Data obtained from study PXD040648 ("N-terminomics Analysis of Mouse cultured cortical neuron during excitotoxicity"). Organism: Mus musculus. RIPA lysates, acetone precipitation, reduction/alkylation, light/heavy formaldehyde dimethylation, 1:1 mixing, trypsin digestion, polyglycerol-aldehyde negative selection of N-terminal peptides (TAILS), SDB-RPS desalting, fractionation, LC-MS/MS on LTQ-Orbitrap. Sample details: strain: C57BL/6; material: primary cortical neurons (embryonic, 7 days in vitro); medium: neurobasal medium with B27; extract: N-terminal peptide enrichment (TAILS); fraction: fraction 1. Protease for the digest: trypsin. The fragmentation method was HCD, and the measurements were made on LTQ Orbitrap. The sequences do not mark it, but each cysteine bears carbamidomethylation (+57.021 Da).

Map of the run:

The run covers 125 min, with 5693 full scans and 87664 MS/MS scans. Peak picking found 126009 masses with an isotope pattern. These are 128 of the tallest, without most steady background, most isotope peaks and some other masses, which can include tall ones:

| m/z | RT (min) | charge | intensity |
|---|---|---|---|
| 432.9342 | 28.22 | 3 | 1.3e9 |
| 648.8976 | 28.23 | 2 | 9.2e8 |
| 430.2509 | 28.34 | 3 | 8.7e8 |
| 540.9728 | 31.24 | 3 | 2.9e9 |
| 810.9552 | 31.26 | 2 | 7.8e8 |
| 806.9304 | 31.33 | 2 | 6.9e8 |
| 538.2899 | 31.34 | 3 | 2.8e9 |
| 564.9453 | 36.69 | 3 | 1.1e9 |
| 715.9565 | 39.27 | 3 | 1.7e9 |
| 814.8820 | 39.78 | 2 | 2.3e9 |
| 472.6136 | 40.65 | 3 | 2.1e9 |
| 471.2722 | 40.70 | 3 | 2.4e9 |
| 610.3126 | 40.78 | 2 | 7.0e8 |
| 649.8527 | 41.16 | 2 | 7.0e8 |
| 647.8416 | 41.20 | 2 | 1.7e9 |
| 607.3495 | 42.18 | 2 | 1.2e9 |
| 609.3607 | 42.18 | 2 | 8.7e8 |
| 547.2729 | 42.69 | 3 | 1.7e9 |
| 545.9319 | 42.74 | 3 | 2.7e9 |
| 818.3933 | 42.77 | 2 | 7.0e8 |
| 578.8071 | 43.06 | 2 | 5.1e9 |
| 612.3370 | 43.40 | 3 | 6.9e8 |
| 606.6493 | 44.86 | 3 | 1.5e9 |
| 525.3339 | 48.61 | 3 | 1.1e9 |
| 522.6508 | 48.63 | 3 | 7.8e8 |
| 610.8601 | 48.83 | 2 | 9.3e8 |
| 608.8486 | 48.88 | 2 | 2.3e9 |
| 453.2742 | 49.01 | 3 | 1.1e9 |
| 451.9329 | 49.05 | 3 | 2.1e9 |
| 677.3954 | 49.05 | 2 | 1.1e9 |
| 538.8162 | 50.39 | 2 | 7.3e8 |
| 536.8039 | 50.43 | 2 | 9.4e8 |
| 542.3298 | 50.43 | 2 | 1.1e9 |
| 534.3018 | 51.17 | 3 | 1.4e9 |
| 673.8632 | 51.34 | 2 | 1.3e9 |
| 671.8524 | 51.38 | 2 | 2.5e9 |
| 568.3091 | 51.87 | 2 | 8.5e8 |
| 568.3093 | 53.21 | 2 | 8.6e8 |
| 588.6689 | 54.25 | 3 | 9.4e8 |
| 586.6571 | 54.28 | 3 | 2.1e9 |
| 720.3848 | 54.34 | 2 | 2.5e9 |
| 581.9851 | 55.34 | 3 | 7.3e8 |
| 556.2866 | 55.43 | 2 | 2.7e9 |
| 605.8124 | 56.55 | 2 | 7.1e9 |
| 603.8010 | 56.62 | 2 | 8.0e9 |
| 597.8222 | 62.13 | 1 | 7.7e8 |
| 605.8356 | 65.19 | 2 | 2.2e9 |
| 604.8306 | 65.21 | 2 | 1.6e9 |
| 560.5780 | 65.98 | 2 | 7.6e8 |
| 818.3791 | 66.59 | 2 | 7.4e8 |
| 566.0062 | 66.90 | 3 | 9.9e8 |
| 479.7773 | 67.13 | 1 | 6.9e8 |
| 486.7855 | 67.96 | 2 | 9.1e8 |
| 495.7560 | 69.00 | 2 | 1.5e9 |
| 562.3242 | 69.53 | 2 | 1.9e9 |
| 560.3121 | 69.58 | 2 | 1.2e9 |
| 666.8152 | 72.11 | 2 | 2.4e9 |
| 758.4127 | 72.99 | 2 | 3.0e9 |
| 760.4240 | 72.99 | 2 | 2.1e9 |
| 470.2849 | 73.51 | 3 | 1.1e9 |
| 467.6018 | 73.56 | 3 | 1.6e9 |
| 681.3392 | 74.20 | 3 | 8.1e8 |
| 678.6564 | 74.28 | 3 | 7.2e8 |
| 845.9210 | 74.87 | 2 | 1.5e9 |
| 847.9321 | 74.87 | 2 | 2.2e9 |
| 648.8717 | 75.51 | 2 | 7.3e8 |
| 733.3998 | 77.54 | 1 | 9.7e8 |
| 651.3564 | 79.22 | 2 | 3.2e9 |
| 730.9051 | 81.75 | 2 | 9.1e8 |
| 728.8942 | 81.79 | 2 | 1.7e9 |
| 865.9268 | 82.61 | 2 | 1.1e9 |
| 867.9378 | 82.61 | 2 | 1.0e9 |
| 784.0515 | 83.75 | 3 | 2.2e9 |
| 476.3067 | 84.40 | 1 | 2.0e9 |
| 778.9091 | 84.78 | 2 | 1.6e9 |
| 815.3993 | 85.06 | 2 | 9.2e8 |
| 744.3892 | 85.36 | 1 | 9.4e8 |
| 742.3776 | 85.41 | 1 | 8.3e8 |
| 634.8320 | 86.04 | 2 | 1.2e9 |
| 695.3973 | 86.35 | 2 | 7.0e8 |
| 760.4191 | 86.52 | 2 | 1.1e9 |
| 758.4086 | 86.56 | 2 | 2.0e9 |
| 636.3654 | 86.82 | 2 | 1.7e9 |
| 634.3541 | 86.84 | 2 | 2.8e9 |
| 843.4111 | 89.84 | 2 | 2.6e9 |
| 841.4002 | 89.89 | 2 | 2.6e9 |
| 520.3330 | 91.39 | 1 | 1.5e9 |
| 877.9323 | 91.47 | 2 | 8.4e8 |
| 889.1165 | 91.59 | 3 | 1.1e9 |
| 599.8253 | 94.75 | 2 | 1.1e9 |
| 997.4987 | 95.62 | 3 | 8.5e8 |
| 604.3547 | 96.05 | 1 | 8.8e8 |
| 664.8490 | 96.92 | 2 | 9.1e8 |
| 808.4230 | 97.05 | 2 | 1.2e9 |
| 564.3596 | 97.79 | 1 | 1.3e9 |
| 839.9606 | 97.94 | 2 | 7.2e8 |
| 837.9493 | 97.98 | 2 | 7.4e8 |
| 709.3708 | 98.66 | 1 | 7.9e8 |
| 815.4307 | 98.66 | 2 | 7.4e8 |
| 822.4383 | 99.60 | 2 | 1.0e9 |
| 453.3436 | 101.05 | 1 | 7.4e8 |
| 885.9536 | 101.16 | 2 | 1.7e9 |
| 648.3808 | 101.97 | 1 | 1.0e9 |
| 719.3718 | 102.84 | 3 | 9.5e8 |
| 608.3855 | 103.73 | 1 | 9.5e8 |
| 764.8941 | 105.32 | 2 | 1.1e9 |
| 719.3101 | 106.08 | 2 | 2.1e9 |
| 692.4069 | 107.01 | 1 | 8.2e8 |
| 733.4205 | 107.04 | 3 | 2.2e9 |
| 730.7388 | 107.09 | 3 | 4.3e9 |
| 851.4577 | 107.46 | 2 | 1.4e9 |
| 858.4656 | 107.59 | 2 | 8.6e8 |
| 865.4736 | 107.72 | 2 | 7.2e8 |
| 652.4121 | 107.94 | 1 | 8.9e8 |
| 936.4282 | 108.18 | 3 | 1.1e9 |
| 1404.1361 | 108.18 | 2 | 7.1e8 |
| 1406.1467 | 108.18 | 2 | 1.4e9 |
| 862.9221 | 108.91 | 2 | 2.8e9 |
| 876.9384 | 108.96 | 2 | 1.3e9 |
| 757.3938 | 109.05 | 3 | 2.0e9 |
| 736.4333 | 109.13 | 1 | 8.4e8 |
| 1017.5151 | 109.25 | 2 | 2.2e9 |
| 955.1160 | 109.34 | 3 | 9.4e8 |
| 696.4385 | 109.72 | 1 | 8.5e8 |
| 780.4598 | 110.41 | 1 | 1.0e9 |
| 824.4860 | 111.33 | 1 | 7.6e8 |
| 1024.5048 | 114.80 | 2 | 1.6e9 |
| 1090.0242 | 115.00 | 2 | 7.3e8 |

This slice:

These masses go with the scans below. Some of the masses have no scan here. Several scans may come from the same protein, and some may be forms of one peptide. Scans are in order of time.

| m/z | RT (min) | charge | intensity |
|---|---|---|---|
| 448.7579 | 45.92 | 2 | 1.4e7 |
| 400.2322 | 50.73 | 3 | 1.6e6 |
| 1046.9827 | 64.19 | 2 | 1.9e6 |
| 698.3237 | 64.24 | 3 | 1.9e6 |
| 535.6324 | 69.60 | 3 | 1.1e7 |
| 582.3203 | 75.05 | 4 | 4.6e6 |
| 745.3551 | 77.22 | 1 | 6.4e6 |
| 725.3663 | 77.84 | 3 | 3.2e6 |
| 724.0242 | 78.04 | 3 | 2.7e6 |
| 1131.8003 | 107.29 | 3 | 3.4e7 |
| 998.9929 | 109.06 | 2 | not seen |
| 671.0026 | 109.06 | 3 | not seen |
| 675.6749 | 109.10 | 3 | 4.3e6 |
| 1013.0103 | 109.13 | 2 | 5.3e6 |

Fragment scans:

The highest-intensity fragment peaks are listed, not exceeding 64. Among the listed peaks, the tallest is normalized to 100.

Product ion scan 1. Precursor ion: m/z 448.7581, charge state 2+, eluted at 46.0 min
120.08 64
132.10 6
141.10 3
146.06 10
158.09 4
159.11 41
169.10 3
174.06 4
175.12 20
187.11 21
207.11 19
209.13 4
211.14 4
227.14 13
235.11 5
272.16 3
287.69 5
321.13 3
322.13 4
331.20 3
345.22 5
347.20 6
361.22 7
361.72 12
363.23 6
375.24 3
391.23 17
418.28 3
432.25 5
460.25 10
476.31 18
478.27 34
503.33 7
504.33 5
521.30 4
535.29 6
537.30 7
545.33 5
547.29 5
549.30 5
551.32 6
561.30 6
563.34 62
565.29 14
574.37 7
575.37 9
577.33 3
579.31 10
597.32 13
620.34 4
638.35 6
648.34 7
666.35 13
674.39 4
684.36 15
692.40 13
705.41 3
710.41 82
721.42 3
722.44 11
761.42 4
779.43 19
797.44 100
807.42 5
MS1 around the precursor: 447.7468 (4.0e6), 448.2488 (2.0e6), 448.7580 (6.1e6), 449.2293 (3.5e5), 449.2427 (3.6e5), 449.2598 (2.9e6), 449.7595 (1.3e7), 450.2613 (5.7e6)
Shortlist:
#1 VSFSK[+28.0313]STI (85%)
Protein: Polypyrimidine tract-binding protein 2 (Ptbp2, Q91Z31) (or a close relative)
Fragment assignments: 120.08 immonium F | 132.10 y1 | 159.11 a2 | 169.10 b2-H2O | 187.11 b2 | 207.11 int SF-CO | 235.11 int SF | 331.20 int SK[+28.0313]S | 391.23 int FSK[+28.0313] | 476.31 y4 | 478.27 int SFSK[+28.0313] | 545.33 y5-H2O | 563.34 y5 | 577.33 b5 | 692.40 y6-H2O | 710.41 y6 | 779.43 y7-H2O | 797.44 y7

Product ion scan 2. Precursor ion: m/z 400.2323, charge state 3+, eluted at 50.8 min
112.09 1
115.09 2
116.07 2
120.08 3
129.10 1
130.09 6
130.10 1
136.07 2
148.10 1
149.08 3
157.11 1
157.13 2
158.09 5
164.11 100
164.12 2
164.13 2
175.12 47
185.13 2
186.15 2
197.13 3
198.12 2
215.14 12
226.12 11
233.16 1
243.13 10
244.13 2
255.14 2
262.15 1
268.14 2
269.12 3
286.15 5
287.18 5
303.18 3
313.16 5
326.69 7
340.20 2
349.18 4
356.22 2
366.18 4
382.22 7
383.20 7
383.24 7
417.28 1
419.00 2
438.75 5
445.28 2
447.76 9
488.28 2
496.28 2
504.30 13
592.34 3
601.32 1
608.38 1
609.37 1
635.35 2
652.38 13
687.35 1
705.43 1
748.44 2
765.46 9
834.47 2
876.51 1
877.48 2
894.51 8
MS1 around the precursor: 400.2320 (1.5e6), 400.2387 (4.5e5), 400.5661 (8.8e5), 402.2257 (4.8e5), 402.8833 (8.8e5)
Shortlist:
#1 [+28.0313]-YIEIFK[+28.0313]SSR (90%)
Protein: Heterogeneous nuclear ribonucleoprotein H (Hnrnph1, O35737) (or a close relative)
Fragment assignments: 112.09 immonium R-NH3 | 120.08 immonium F | 136.07 immonium Y | 157.11 y1-H2O | 158.09 y1-NH3 | 164.11 a1 | 175.12 y1 | 215.14 int IE-CO | 243.13 int IE | 262.15 y2 | 287.18 b2-H2O | 326.69 y5++ | 349.18 y3 | 356.22 int IEI | 383.24 y6++ | 417.28 int IFK[+28.0313] | 438.75 y7-H2O++ | 447.76 y7++ | 488.28 y4-NH3 | 504.30 y8++ | 635.35 y5-NH3 | 652.38 y5 | 748.44 y6-NH3 | 765.46 y6 | 877.48 y7-NH3 | 894.51 y7

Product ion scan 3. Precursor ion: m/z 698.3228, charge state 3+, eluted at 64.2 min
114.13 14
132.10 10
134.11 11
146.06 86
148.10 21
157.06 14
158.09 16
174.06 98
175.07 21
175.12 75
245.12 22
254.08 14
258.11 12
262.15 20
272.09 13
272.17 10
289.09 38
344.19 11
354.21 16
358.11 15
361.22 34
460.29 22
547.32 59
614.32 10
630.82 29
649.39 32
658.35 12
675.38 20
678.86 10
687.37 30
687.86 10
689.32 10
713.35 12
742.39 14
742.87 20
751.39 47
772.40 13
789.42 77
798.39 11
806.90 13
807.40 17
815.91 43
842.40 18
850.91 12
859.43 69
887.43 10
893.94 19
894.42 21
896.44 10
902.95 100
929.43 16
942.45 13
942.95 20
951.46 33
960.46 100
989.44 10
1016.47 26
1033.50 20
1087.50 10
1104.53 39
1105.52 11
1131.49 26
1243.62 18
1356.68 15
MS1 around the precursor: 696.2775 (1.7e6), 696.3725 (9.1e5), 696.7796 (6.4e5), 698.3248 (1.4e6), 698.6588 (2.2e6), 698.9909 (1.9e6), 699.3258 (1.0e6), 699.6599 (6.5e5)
Shortlist:
#1 [+42.0106]-MDSSEQLRAEDNQSVVSR (99%)
Protein: Islet cell autoantigen 1-like protein (Ica1l, Q3TY65)
Fragment assignments: 146.06 a1 | 157.06 int SS-H2O | 158.09 y1-NH3 | 174.06 b1 | 175.07 int SS | 175.12 y1 | 245.12 y2-NH3 | 258.11 int EQ | 262.15 y2 | 289.09 b2 | 344.19 y3-NH3 | 358.11 b3-H2O | 361.22 y3 | 460.29 y4 | 547.32 y5 | 630.82 y11++ | 658.35 y6-NH3 | 675.38 y6 | 687.37 y12++ | 742.39 y13-H2O++ | 742.87 y13-NH3++ | 751.39 y13++ | 772.40 y7-NH3 | 789.42 y7 | 806.90 y14-H2O++ | 807.40 y14-NH3++ | 815.91 y14++ | 850.91 y15-NH3++ | 859.43 y15++ | 887.43 y8-NH3 | 893.94 y16-H2O++ | 902.95 y16++ | 951.46 y17-H2O++ | 960.46 y17++ | 989.44 b8 | 1016.47 y9-NH3 | 1033.50 y9 | 1087.50 y10-NH3 | 1104.53 y10 | 1356.68 y12-NH3

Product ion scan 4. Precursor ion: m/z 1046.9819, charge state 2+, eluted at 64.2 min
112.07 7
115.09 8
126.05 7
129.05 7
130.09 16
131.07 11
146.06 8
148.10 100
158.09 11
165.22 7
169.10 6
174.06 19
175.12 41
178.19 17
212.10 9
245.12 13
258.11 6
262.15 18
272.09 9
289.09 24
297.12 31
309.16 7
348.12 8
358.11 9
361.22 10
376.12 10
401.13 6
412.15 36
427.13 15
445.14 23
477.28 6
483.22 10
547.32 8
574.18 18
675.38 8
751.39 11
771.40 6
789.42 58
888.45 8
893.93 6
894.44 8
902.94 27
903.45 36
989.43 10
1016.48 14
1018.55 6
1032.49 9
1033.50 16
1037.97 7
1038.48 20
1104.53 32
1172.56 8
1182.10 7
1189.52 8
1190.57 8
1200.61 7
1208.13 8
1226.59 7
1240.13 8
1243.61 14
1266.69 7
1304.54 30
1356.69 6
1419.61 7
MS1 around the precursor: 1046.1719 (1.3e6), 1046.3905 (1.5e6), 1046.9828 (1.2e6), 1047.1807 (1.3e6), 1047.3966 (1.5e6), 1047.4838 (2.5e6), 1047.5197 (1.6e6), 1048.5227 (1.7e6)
Same neutral mass as scan 3, at another charge and at about the same time. Recurring here: that scan's y3, y5, y6, y7, y9, y10, y13++ and y16++.
Shortlist:
#1 [+42.0106]-MDSSEQLRAEDNQSVVSR (99%)
Protein: Islet cell autoantigen 1-like protein (Ica1l, Q3TY65)
Fragment assignments: 146.06 a1 | 158.09 y1-NH3 | 174.06 b1 | 175.12 y1 | 245.12 y2-NH3 | 258.11 int EQ | 262.15 y2 | 289.09 b2 | 348.12 a3 | 358.11 b3-H2O | 361.22 y3 | 376.12 b3 | 445.14 b4-H2O | 547.32 y5 | 574.18 b5-H2O | 675.38 y6 | 751.39 y13++ | 771.40 y7-H2O | 789.42 y7 | 893.93 y16-H2O++ | 894.44 y16-NH3++ | 902.94 y16++ | 903.45 y16++ iso1 | 989.43 b8 | 1016.48 y9-NH3 | 1033.50 y9 | 1037.97 prec-H2O++ | 1038.48 prec-NH3++ | 1104.53 y10 | 1189.52 b10 | 1243.61 y11-NH3 | 1304.54 b11 | 1356.69 y12-NH3

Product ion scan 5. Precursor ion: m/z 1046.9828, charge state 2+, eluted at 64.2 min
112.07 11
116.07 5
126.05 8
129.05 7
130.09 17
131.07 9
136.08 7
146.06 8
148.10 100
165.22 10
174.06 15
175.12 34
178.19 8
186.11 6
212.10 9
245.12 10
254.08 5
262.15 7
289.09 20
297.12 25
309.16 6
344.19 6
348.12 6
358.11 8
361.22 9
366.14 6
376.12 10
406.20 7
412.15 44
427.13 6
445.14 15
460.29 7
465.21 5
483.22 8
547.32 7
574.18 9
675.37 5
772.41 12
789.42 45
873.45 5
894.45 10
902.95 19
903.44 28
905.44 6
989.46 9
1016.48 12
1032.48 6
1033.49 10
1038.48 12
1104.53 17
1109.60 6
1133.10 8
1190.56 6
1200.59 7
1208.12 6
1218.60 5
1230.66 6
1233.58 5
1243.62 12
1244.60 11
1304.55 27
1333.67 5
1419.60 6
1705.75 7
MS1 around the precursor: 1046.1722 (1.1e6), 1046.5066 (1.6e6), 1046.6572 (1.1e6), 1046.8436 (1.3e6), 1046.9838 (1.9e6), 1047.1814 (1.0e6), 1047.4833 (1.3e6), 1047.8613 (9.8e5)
Same precursor as scan 4 and at about the same time. Recurring here: scan 4's y2, y3, y5, y6, y7, y9, y10 and y16++.
Shortlist:
#1 [+42.0106]-MDSSEQLRAEDNQSVVSR (99%)
Protein: Islet cell autoantigen 1-like protein (Ica1l, Q3TY65)
Fragment assignments: 146.06 a1 | 174.06 b1 | 175.12 y1 | 245.12 y2-NH3 | 262.15 y2 | 289.09 b2 | 344.19 y3-NH3 | 348.12 a3 | 358.11 b3-H2O | 361.22 y3 | 376.12 b3 | 445.14 b4-H2O | 460.29 y4 | 547.32 y5 | 574.18 b5-H2O | 675.37 y6 | 772.41 y7-NH3 | 789.42 y7 | 902.95 y16++ | 903.44 y16++ iso1 | 989.46 b8 | 1016.48 y9-NH3 | 1033.49 y9 | 1038.48 prec-NH3++ | 1104.53 y10 | 1243.62 y11-NH3 | 1304.55 b11

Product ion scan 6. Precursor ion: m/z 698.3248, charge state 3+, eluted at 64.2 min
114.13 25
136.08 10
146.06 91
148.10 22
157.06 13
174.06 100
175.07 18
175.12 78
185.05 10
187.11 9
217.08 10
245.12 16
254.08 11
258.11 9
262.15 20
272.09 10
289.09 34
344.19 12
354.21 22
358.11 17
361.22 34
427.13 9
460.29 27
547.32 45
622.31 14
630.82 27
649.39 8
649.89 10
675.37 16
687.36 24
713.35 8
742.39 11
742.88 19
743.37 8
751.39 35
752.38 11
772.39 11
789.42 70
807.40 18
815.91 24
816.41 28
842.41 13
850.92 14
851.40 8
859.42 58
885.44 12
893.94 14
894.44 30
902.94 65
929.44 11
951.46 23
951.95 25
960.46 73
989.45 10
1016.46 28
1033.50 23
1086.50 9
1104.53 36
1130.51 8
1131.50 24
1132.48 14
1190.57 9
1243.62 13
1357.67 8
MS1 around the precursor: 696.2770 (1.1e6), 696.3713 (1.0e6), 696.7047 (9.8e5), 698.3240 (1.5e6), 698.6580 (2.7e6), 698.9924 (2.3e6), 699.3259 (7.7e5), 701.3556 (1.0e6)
Same neutral mass as scan 5, at another charge and at about the same time. The peaks in common include that scan's y3, y4, y5, y6, y7, y9, y10 and y16++.
Shortlist:
#1 [+42.0106]-MDSSEQLRAEDNQSVVSR (99%)
Protein: Islet cell autoantigen 1-like protein (Ica1l, Q3TY65)
Fragment assignments: 146.06 a1 | 157.06 int SS-H2O | 174.06 b1 | 175.07 int SS | 175.12 y1 | 187.11 int SV | 217.08 int SE | 245.12 y2-NH3 | 258.11 int EQ | 262.15 y2 | 289.09 b2 | 344.19 y3-NH3 | 358.11 b3-H2O | 361.22 y3 | 460.29 y4 | 547.32 y5 | 622.31 y11-NH3++ | 630.82 y11++ | 675.37 y6 | 687.36 y12++ | 742.39 y13-H2O++ | 742.88 y13-NH3++ | 751.39 y13++ | 772.39 y7-NH3 | 789.42 y7 | 807.40 y14-NH3++ | 815.91 y14++ | 816.41 y14++ iso1 | 850.92 y15-NH3++ | 859.42 y15++ | 893.94 y16-H2O++ | 894.44 y16-NH3++ | 902.94 y16++ | 951.46 y17-H2O++ | 951.95 y17-NH3++ | 960.46 y17++ | 989.45 b8 | 1016.46 y9-NH3 | 1033.50 y9 | 1086.50 y10-H2O | 1104.53 y10 | 1243.62 y11-NH3

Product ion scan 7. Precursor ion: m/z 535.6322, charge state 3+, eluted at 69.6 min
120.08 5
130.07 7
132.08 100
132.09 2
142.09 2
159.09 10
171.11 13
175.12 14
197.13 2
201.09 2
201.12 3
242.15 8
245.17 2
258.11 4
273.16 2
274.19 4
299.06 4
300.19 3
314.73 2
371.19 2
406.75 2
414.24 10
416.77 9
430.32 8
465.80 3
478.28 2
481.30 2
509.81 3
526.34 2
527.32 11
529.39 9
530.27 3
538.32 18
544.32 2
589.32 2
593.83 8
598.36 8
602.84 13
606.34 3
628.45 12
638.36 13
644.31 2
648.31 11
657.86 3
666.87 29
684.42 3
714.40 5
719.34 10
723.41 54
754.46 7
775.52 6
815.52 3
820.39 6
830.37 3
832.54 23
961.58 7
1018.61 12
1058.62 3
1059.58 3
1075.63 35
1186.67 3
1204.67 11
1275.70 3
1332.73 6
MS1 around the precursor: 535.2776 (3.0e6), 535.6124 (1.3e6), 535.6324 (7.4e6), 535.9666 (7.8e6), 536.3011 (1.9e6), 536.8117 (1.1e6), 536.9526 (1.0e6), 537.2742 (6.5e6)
Shortlist:
#1 [+28.0313]-MLGAEGGEGFVVK[+28.0313]VR (90%)
Protein: Heterogeneous nuclear ribonucleoprotein H (Hnrnph1, O35737)
Fragment assignments: 120.08 immonium F | 132.08 a1 | 171.11 int LG | 175.12 y1 | 201.09 int AE | 242.15 int LGA | 245.17 a2 | 258.11 int GAE | 273.16 b2 | 274.19 y2 | 314.73 y5++ | 371.19 int LGAE | 416.77 y7++ | 430.32 y3 | 481.30 y8++ | 509.81 y9++ | 529.39 y4 | 530.27 b5 | 538.32 y10++ | 593.83 y11-H2O++ | 602.84 y11++ | 628.45 y5 | 638.36 y12++ | 644.31 b7 | 657.86 y13-H2O++ | 666.87 y13++ | 714.40 y14-H2O++ | 723.41 y14++ | 775.52 y6 | 815.52 y7-NH3 | 830.37 b9 | 832.54 y7 | 961.58 y8 | 1018.61 y9 | 1075.63 y10 | 1186.67 y11-H2O | 1204.67 y11 | 1275.70 y12 | 1332.73 y13

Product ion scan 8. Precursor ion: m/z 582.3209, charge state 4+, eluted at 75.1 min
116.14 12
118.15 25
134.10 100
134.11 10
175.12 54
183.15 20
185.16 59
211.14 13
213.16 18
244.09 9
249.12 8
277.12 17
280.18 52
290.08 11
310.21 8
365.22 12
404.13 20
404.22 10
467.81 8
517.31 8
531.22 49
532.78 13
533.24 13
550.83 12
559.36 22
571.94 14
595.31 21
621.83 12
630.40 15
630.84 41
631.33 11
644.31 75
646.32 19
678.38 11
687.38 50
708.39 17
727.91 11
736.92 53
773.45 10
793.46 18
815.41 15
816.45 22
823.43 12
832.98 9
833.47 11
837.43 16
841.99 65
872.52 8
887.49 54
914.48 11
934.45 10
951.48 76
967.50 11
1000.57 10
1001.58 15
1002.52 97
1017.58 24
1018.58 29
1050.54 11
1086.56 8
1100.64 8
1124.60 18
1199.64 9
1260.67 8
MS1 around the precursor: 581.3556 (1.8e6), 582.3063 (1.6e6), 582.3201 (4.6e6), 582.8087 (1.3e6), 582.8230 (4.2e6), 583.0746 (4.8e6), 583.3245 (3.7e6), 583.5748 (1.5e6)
Shortlist:
#1 [+28.0313]-VCENIPIVLCGNK[+28.0313]VDIK[+28.0313]DR (90%)
Protein: GTP-binding nuclear protein Ran (Ran, P62827)
Fragment assignments: 175.12 y1 | 280.18 y4++ | 310.21 int PIV | 404.13 int CEN | 531.22 b4 | 550.83 y9++ | 559.36 y4 | 621.83 y10-H2O++ | 630.84 y10++ | 644.31 b5 | 678.38 y11-H2O++ | 687.38 y11++ | 727.91 y12-H2O++ | 736.92 y12++ | 773.45 y6 | 793.46 y13++ | 832.98 y14-H2O++ | 833.47 y14-NH3++ | 837.43 b7-NH3 | 841.99 y14++ | 1100.64 y9 | 1260.67 y10

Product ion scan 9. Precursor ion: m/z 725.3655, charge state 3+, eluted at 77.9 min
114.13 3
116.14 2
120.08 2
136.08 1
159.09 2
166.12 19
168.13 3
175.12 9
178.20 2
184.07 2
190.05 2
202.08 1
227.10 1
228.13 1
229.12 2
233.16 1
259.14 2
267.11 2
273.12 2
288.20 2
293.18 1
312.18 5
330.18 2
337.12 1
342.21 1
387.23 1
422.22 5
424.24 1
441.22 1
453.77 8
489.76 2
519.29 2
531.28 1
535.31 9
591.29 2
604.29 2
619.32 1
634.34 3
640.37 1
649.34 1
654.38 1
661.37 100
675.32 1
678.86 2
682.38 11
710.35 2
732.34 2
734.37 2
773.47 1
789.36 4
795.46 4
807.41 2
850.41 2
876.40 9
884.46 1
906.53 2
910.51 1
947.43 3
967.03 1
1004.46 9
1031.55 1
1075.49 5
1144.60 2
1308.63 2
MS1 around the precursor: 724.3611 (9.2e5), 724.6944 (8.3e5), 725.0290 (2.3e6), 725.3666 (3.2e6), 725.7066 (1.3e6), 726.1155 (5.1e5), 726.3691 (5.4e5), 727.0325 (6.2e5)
Shortlist:
#1 [+32.0564]-YVELFLNSTAGASGGAYEHR (90%)
Protein: Heterogeneous nuclear ribonucleoprotein H (Hnrnph1, O35737)
Fragment assignments: 120.08 immonium F | 136.08 immonium Y | 168.13 a1 | 175.12 y1 | 184.07 int SGG-H2O | 202.08 int SGG | 273.12 int GASG | 312.18 y2 | 342.21 int VEL | 424.24 b3 | 441.22 y3 | 604.29 y4 | 675.32 y5 | 732.34 y6 | 789.36 y7 | 876.40 y8 | 947.43 y9 | 1004.46 y10 | 1075.49 y11

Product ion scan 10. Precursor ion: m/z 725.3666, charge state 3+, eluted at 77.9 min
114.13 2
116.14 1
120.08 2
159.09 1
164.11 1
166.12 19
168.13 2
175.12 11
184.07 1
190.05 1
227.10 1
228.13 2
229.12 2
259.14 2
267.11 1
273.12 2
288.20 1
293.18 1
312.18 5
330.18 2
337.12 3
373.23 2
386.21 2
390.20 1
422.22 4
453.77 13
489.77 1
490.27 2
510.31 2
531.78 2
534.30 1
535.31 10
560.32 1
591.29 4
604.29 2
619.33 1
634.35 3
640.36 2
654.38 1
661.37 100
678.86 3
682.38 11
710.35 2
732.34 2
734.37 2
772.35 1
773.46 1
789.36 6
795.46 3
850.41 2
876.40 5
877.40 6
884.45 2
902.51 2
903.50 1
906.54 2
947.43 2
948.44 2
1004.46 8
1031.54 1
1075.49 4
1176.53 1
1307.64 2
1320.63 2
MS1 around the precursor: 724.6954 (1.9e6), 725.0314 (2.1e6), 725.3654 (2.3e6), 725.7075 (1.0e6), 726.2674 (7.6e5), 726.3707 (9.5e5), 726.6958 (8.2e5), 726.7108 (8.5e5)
The same precursor as scan 9 and at about the same time. Recurring here: that scan's y2, y4, y6, y7, y8, y9, y10 and y11.
Shortlist:
#1 [+32.0564]-YVELFLNSTAGASGGAYEHR (90%)
Protein: Heterogeneous nuclear ribonucleoprotein H (Hnrnph1, O35737)
Fragment assignments: 120.08 immonium F | 168.13 a1 | 175.12 y1 | 312.18 y2 | 604.29 y4 | 732.34 y6 | 772.35 y7-NH3 | 789.36 y7 | 876.40 y8 | 877.40 y8 iso1 | 947.43 y9 | 948.44 y9 iso1 | 1004.46 y10 | 1075.49 y11 | 1176.53 y12

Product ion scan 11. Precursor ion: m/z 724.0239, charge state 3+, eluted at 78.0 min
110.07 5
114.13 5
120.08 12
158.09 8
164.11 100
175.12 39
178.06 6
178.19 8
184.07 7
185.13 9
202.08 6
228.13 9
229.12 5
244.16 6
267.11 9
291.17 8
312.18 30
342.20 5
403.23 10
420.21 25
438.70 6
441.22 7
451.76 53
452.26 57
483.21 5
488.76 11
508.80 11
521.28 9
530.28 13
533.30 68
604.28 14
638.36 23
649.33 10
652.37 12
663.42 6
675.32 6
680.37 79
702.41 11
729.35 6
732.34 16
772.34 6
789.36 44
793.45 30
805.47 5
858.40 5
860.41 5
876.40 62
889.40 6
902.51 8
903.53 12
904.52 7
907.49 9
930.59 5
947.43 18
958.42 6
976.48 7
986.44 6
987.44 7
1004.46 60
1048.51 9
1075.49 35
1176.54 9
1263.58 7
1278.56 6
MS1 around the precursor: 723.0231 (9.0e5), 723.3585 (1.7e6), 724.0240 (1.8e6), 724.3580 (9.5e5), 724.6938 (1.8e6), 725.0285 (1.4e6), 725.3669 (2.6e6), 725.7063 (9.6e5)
Relative to scan 9, the neutral mass is about 4.02 Da lighter. Recurring here: that scan's y3, y4, y5, y7, y8, y9, y10 and y11. Moved by the same mass: that scan's b3 to 420.21.
Shortlist:
#1 [+28.0313]-YVELFLNSTAGASGGAYEHR (90%)
Protein: Heterogeneous nuclear ribonucleoprotein H (Hnrnph1, O35737)
Fragment assignments: 110.07 immonium H | 120.08 immonium F | 158.09 y1-NH3 | 164.11 a1 | 175.12 y1 | 184.07 int NS-H2O | 202.08 int NS | 228.13 int LN | 229.12 int VE | 267.11 int EH | 291.17 b2 | 312.18 y2 | 342.20 int VEL | 420.21 b3 | 438.70 y8++ | 441.22 y3 | 533.30 b4 | 604.28 y4 | 652.37 a5 | 675.32 y5 | 680.37 b5 | 772.34 y7-NH3 | 789.36 y7 | 793.45 b6 | 876.40 y8 | 907.49 b7 | 947.43 y9 | 986.44 y10-H2O | 987.44 y10-H2O iso1 | 1004.46 y10 | 1075.49 y11 | 1176.54 y12 | 1263.58 y13

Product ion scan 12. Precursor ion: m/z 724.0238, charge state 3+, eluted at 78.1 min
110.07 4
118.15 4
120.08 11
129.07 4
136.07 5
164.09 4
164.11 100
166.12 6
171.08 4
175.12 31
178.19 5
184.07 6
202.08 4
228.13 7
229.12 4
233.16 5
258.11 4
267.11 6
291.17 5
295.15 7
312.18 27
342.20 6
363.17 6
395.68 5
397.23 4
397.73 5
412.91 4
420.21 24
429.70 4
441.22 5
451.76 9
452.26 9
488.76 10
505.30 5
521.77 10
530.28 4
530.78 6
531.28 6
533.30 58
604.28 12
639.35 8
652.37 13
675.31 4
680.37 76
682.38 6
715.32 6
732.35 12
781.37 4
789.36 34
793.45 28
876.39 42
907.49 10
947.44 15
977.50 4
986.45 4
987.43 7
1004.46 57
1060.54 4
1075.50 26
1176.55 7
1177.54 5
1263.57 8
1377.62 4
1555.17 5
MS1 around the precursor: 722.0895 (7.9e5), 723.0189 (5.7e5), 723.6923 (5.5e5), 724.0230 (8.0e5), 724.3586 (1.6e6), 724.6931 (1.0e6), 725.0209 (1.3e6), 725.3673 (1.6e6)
The same precursor as scan 11 and at about the same time. The peaks in common include that scan's y5, y7, y8, y9, y10, y11, y12 and y13.
Shortlist:
#1 [+28.0313]-YVELFLNSTAGASGGAYEHR (90%)
Protein: Heterogeneous nuclear ribonucleoprotein H (Hnrnph1, O35737)
Fragment assignments: 110.07 immonium H | 120.08 immonium F | 129.07 int AG | 136.07 immonium Y | 164.11 a1 | 175.12 y1 | 184.07 int NS-H2O | 202.08 int NS | 228.13 int LN | 229.12 int VE | 267.11 int EH | 291.17 b2 | 295.15 y2-NH3 | 312.18 y2 | 342.20 int VEL | 420.21 b3 | 429.70 y8-H2O++ | 441.22 y3 | 505.30 a4 | 533.30 b4 | 604.28 y4 | 652.37 a5 | 675.31 y5 | 680.37 b5 | 715.32 y6-NH3 | 732.35 y6 | 789.36 y7 | 793.45 b6 | 876.39 y8 | 907.49 b7 | 947.44 y9 | 977.50 b8-NH3 | 986.45 y10-H2O | 987.43 y10-NH3 | 1004.46 y10 | 1075.50 y11 | 1176.55 y12 | 1263.57 y13 | 1377.62 y14

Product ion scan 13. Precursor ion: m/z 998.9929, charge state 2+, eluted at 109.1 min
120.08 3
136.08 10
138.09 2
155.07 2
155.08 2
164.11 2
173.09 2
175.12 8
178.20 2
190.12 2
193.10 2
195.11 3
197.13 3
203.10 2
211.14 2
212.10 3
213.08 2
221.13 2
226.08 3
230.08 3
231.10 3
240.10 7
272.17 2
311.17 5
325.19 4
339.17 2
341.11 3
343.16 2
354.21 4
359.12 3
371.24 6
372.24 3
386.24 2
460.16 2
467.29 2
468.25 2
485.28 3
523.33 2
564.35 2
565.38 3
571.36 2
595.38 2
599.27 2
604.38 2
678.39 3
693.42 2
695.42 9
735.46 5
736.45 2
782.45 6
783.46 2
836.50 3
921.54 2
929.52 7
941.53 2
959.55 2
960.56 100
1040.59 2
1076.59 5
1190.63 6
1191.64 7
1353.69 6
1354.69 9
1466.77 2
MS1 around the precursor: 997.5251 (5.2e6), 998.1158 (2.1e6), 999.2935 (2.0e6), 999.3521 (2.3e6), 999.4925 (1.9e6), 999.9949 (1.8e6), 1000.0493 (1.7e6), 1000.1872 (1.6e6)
Shortlist:
#1 ATENDIYNFFSPLNPVR (99%)
Protein: Heterogeneous nuclear ribonucleoprotein H (Hnrnph1, O35737) (or a close relative)
Fragment assignments: 120.08 immonium F | 136.08 immonium Y | 155.08 b2-H2O | 173.09 b2 | 175.12 y1 | 311.17 int NPV | 325.19 int PLN | 341.11 int END-H2O | 343.16 int NDI | 354.21 y3-NH3 | 359.12 int END | 371.24 y3 | 460.16 int TEND | 468.25 y4-NH3 | 485.28 y4 | 678.39 y6-NH3 | 695.42 y6 | 782.45 y7 | 929.52 y8 | 1076.59 y9 | 1190.63 y10 | 1191.64 y10 iso1 | 1353.69 y11 | 1354.69 y11 iso1 | 1466.77 y12

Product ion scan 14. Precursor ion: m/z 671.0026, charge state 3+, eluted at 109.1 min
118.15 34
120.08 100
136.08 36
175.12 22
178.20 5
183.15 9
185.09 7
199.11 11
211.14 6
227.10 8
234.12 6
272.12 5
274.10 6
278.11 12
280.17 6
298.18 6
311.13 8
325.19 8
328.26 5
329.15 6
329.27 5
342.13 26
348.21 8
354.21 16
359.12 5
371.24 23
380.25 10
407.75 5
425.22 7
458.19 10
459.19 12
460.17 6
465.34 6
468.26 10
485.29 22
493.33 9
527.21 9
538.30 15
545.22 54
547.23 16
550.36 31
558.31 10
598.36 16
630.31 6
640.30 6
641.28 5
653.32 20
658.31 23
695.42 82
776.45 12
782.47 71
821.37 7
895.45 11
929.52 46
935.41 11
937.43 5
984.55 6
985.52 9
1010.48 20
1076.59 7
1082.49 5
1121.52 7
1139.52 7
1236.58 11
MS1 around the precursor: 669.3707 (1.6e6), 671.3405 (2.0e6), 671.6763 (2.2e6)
Shortlist:
#1 ATEND[+14.0157]IYNFFSPLNPVR (50%)
#2 ATE[+14.0157]NDIYNFFSPLNPVR (40%)
Too few site-determining ions to place the modification firmly.
Protein: Heterogeneous nuclear ribonucleoprotein H (Hnrnph1, O35737) (or a close relative)
Fragment assignments under the best match: 120.08 immonium F | 136.08 immonium Y | 175.12 y1 | 185.09 int SP | 278.11 int YN | 280.17 int SPL-H2O | 298.18 int SPL | 325.19 int PLN | 348.21 y6++ | 354.21 y3-NH3 | 371.24 y3 | 468.26 y4-NH3 | 485.29 y4 | 527.21 b5-H2O | 545.22 b5 | 598.36 y5 | 630.31 a6 | 640.30 b6-H2O | 641.28 b6-NH3 | 658.31 b6 | 695.42 y6 | 821.37 b7 | 929.52 y8 | 935.41 b8 | 1076.59 y9 | 1082.49 b9

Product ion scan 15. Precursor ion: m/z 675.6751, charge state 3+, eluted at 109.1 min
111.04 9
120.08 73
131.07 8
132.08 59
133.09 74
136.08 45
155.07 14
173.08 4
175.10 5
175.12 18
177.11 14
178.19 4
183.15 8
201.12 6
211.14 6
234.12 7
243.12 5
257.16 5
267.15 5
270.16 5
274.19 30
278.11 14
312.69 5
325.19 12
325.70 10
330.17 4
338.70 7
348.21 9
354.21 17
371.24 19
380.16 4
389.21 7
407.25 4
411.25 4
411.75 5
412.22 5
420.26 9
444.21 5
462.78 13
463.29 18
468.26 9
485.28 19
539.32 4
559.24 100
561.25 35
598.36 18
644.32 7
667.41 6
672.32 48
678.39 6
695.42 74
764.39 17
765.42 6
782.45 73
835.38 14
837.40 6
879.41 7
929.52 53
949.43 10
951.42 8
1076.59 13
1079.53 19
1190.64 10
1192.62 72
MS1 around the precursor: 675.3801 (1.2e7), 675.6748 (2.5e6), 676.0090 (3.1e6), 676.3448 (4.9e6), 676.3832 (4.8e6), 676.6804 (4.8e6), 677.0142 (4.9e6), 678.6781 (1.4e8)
Against scan 13, this peptide measures about 28.03 Da heavier. The peaks in common include scan 13's y1, y3, y4, y6, y7, y8, y9 and y10. Shifted by that mass: scan 13's b2 to 201.12.
Shortlist:
#1 [+28.0313]-ATENDIYNFFSPLNPVR (90%)
Protein: Heterogeneous nuclear ribonucleoprotein H (Hnrnph1, O35737) (or a close relative)
Fragment assignments: 120.08 immonium F | 136.08 immonium Y | 175.12 y1 | 183.15 int PL-CO | 201.12 b2 | 211.14 int PL | 257.16 y2-NH3 | 274.19 y2 | 278.11 int YN | 325.19 int PLN | 330.17 b3 | 348.21 y6++ | 354.21 y3-NH3 | 371.24 y3 | 412.22 int SPLN | 444.21 b4 | 468.26 y4-NH3 | 485.28 y4 | 559.24 b5 | 598.36 y5 | 672.32 b6 | 678.39 y6-NH3 | 695.42 y6 | 765.42 y7-NH3 | 782.45 y7 | 835.38 b7 | 929.52 y8 | 949.43 b8 | 1076.59 y9 | 1190.64 y10

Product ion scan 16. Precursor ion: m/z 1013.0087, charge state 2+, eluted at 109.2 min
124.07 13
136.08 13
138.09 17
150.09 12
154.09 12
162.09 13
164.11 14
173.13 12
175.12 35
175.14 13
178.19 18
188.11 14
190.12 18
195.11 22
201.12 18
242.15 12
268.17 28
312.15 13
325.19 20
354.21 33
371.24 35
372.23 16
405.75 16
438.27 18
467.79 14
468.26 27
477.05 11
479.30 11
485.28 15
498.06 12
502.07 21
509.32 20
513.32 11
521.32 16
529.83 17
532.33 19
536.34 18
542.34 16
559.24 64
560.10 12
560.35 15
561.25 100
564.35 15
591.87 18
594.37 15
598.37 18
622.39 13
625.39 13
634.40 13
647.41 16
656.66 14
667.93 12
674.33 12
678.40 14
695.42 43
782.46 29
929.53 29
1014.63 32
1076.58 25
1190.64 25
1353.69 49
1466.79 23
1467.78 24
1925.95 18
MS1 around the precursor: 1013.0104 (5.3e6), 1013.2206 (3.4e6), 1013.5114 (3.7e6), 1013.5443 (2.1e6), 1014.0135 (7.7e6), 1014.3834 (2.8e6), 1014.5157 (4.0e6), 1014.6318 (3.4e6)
Same neutral mass as scan 15, in a different charge state and at about the same time. The peaks in common include scan 15's y3, y4, y5, y6, y7, y8, y9 and y10.
Shortlist:
#1 [+28.0313]-ATENDIYNFFSPLNPVR (90%)
Protein: Heterogeneous nuclear ribonucleoprotein H (Hnrnph1, O35737) (or a close relative)
Fragment assignments: 136.08 immonium Y | 173.13 a2 | 175.12 y1 | 201.12 b2 | 312.15 b3-H2O | 325.19 int PLN | 354.21 y3-NH3 | 371.24 y3 | 468.26 y4-NH3 | 485.28 y4 | 559.24 b5 | 598.37 y5 | 678.40 y6-NH3 | 695.42 y6 | 782.46 y7 | 929.53 y8 | 1076.58 y9 | 1190.64 y10 | 1353.69 y11 | 1466.79 y12 | 1467.78 y12 iso1 | 1925.95 y16

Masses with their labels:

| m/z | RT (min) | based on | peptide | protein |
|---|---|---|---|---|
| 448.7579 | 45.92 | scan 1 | VSFSK[+28.0313]STI | Ptbp2 (or a close relative) |
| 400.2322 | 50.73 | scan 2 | [+28.0313]-YIEIFK[+28.0313]SSR | Hnrnph1 (or a close relative) |
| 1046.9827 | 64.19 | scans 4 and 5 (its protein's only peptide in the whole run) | [+42.0106]-MDSSEQLRAEDNQSVVSR | Ica1l (rests on one peptide) |
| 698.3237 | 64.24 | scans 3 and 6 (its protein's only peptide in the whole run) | [+42.0106]-MDSSEQLRAEDNQSVVSR | Ica1l (rests on one peptide) |
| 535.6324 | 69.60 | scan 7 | [+28.0313]-MLGAEGGEGFVVK[+28.0313]VR | Hnrnph1 |
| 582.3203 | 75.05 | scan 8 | [+28.0313]-VCENIPIVLCGNK[+28.0313]VDIK[+28.0313]DR | Ran |
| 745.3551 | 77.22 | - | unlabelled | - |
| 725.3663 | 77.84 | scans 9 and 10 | [+32.0564]-YVELFLNSTAGASGGAYEHR | Hnrnph1 |
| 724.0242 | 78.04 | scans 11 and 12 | [+28.0313]-YVELFLNSTAGASGGAYEHR | Hnrnph1 |
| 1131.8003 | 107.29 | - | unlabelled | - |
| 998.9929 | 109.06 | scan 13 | ATENDIYNFFSPLNPVR | Hnrnph1 (or a close relative) |
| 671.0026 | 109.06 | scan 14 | ATEND[+14.0157]IYNFFSPLNPVR (site uncertain) | Hnrnph1 (or a close relative) |
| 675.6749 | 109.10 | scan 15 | [+28.0313]-ATENDIYNFFSPLNPVR | Hnrnph1 (or a close relative) |
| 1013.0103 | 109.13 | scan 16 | [+28.0313]-ATENDIYNFFSPLNPVR | Hnrnph1 (or a close relative) |

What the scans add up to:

- Scans 2, 7, 9, 10, 11, 12, 13, 14, 15 and 16: 4 peptides of Heterogeneous nuclear ribonucleoprotein H (Hnrnph1, O35737). These scans cover residues 2-16, 180-188, 300-316 and 356-375 of its 449 residues. 2 of the peptides could also come from a close relative.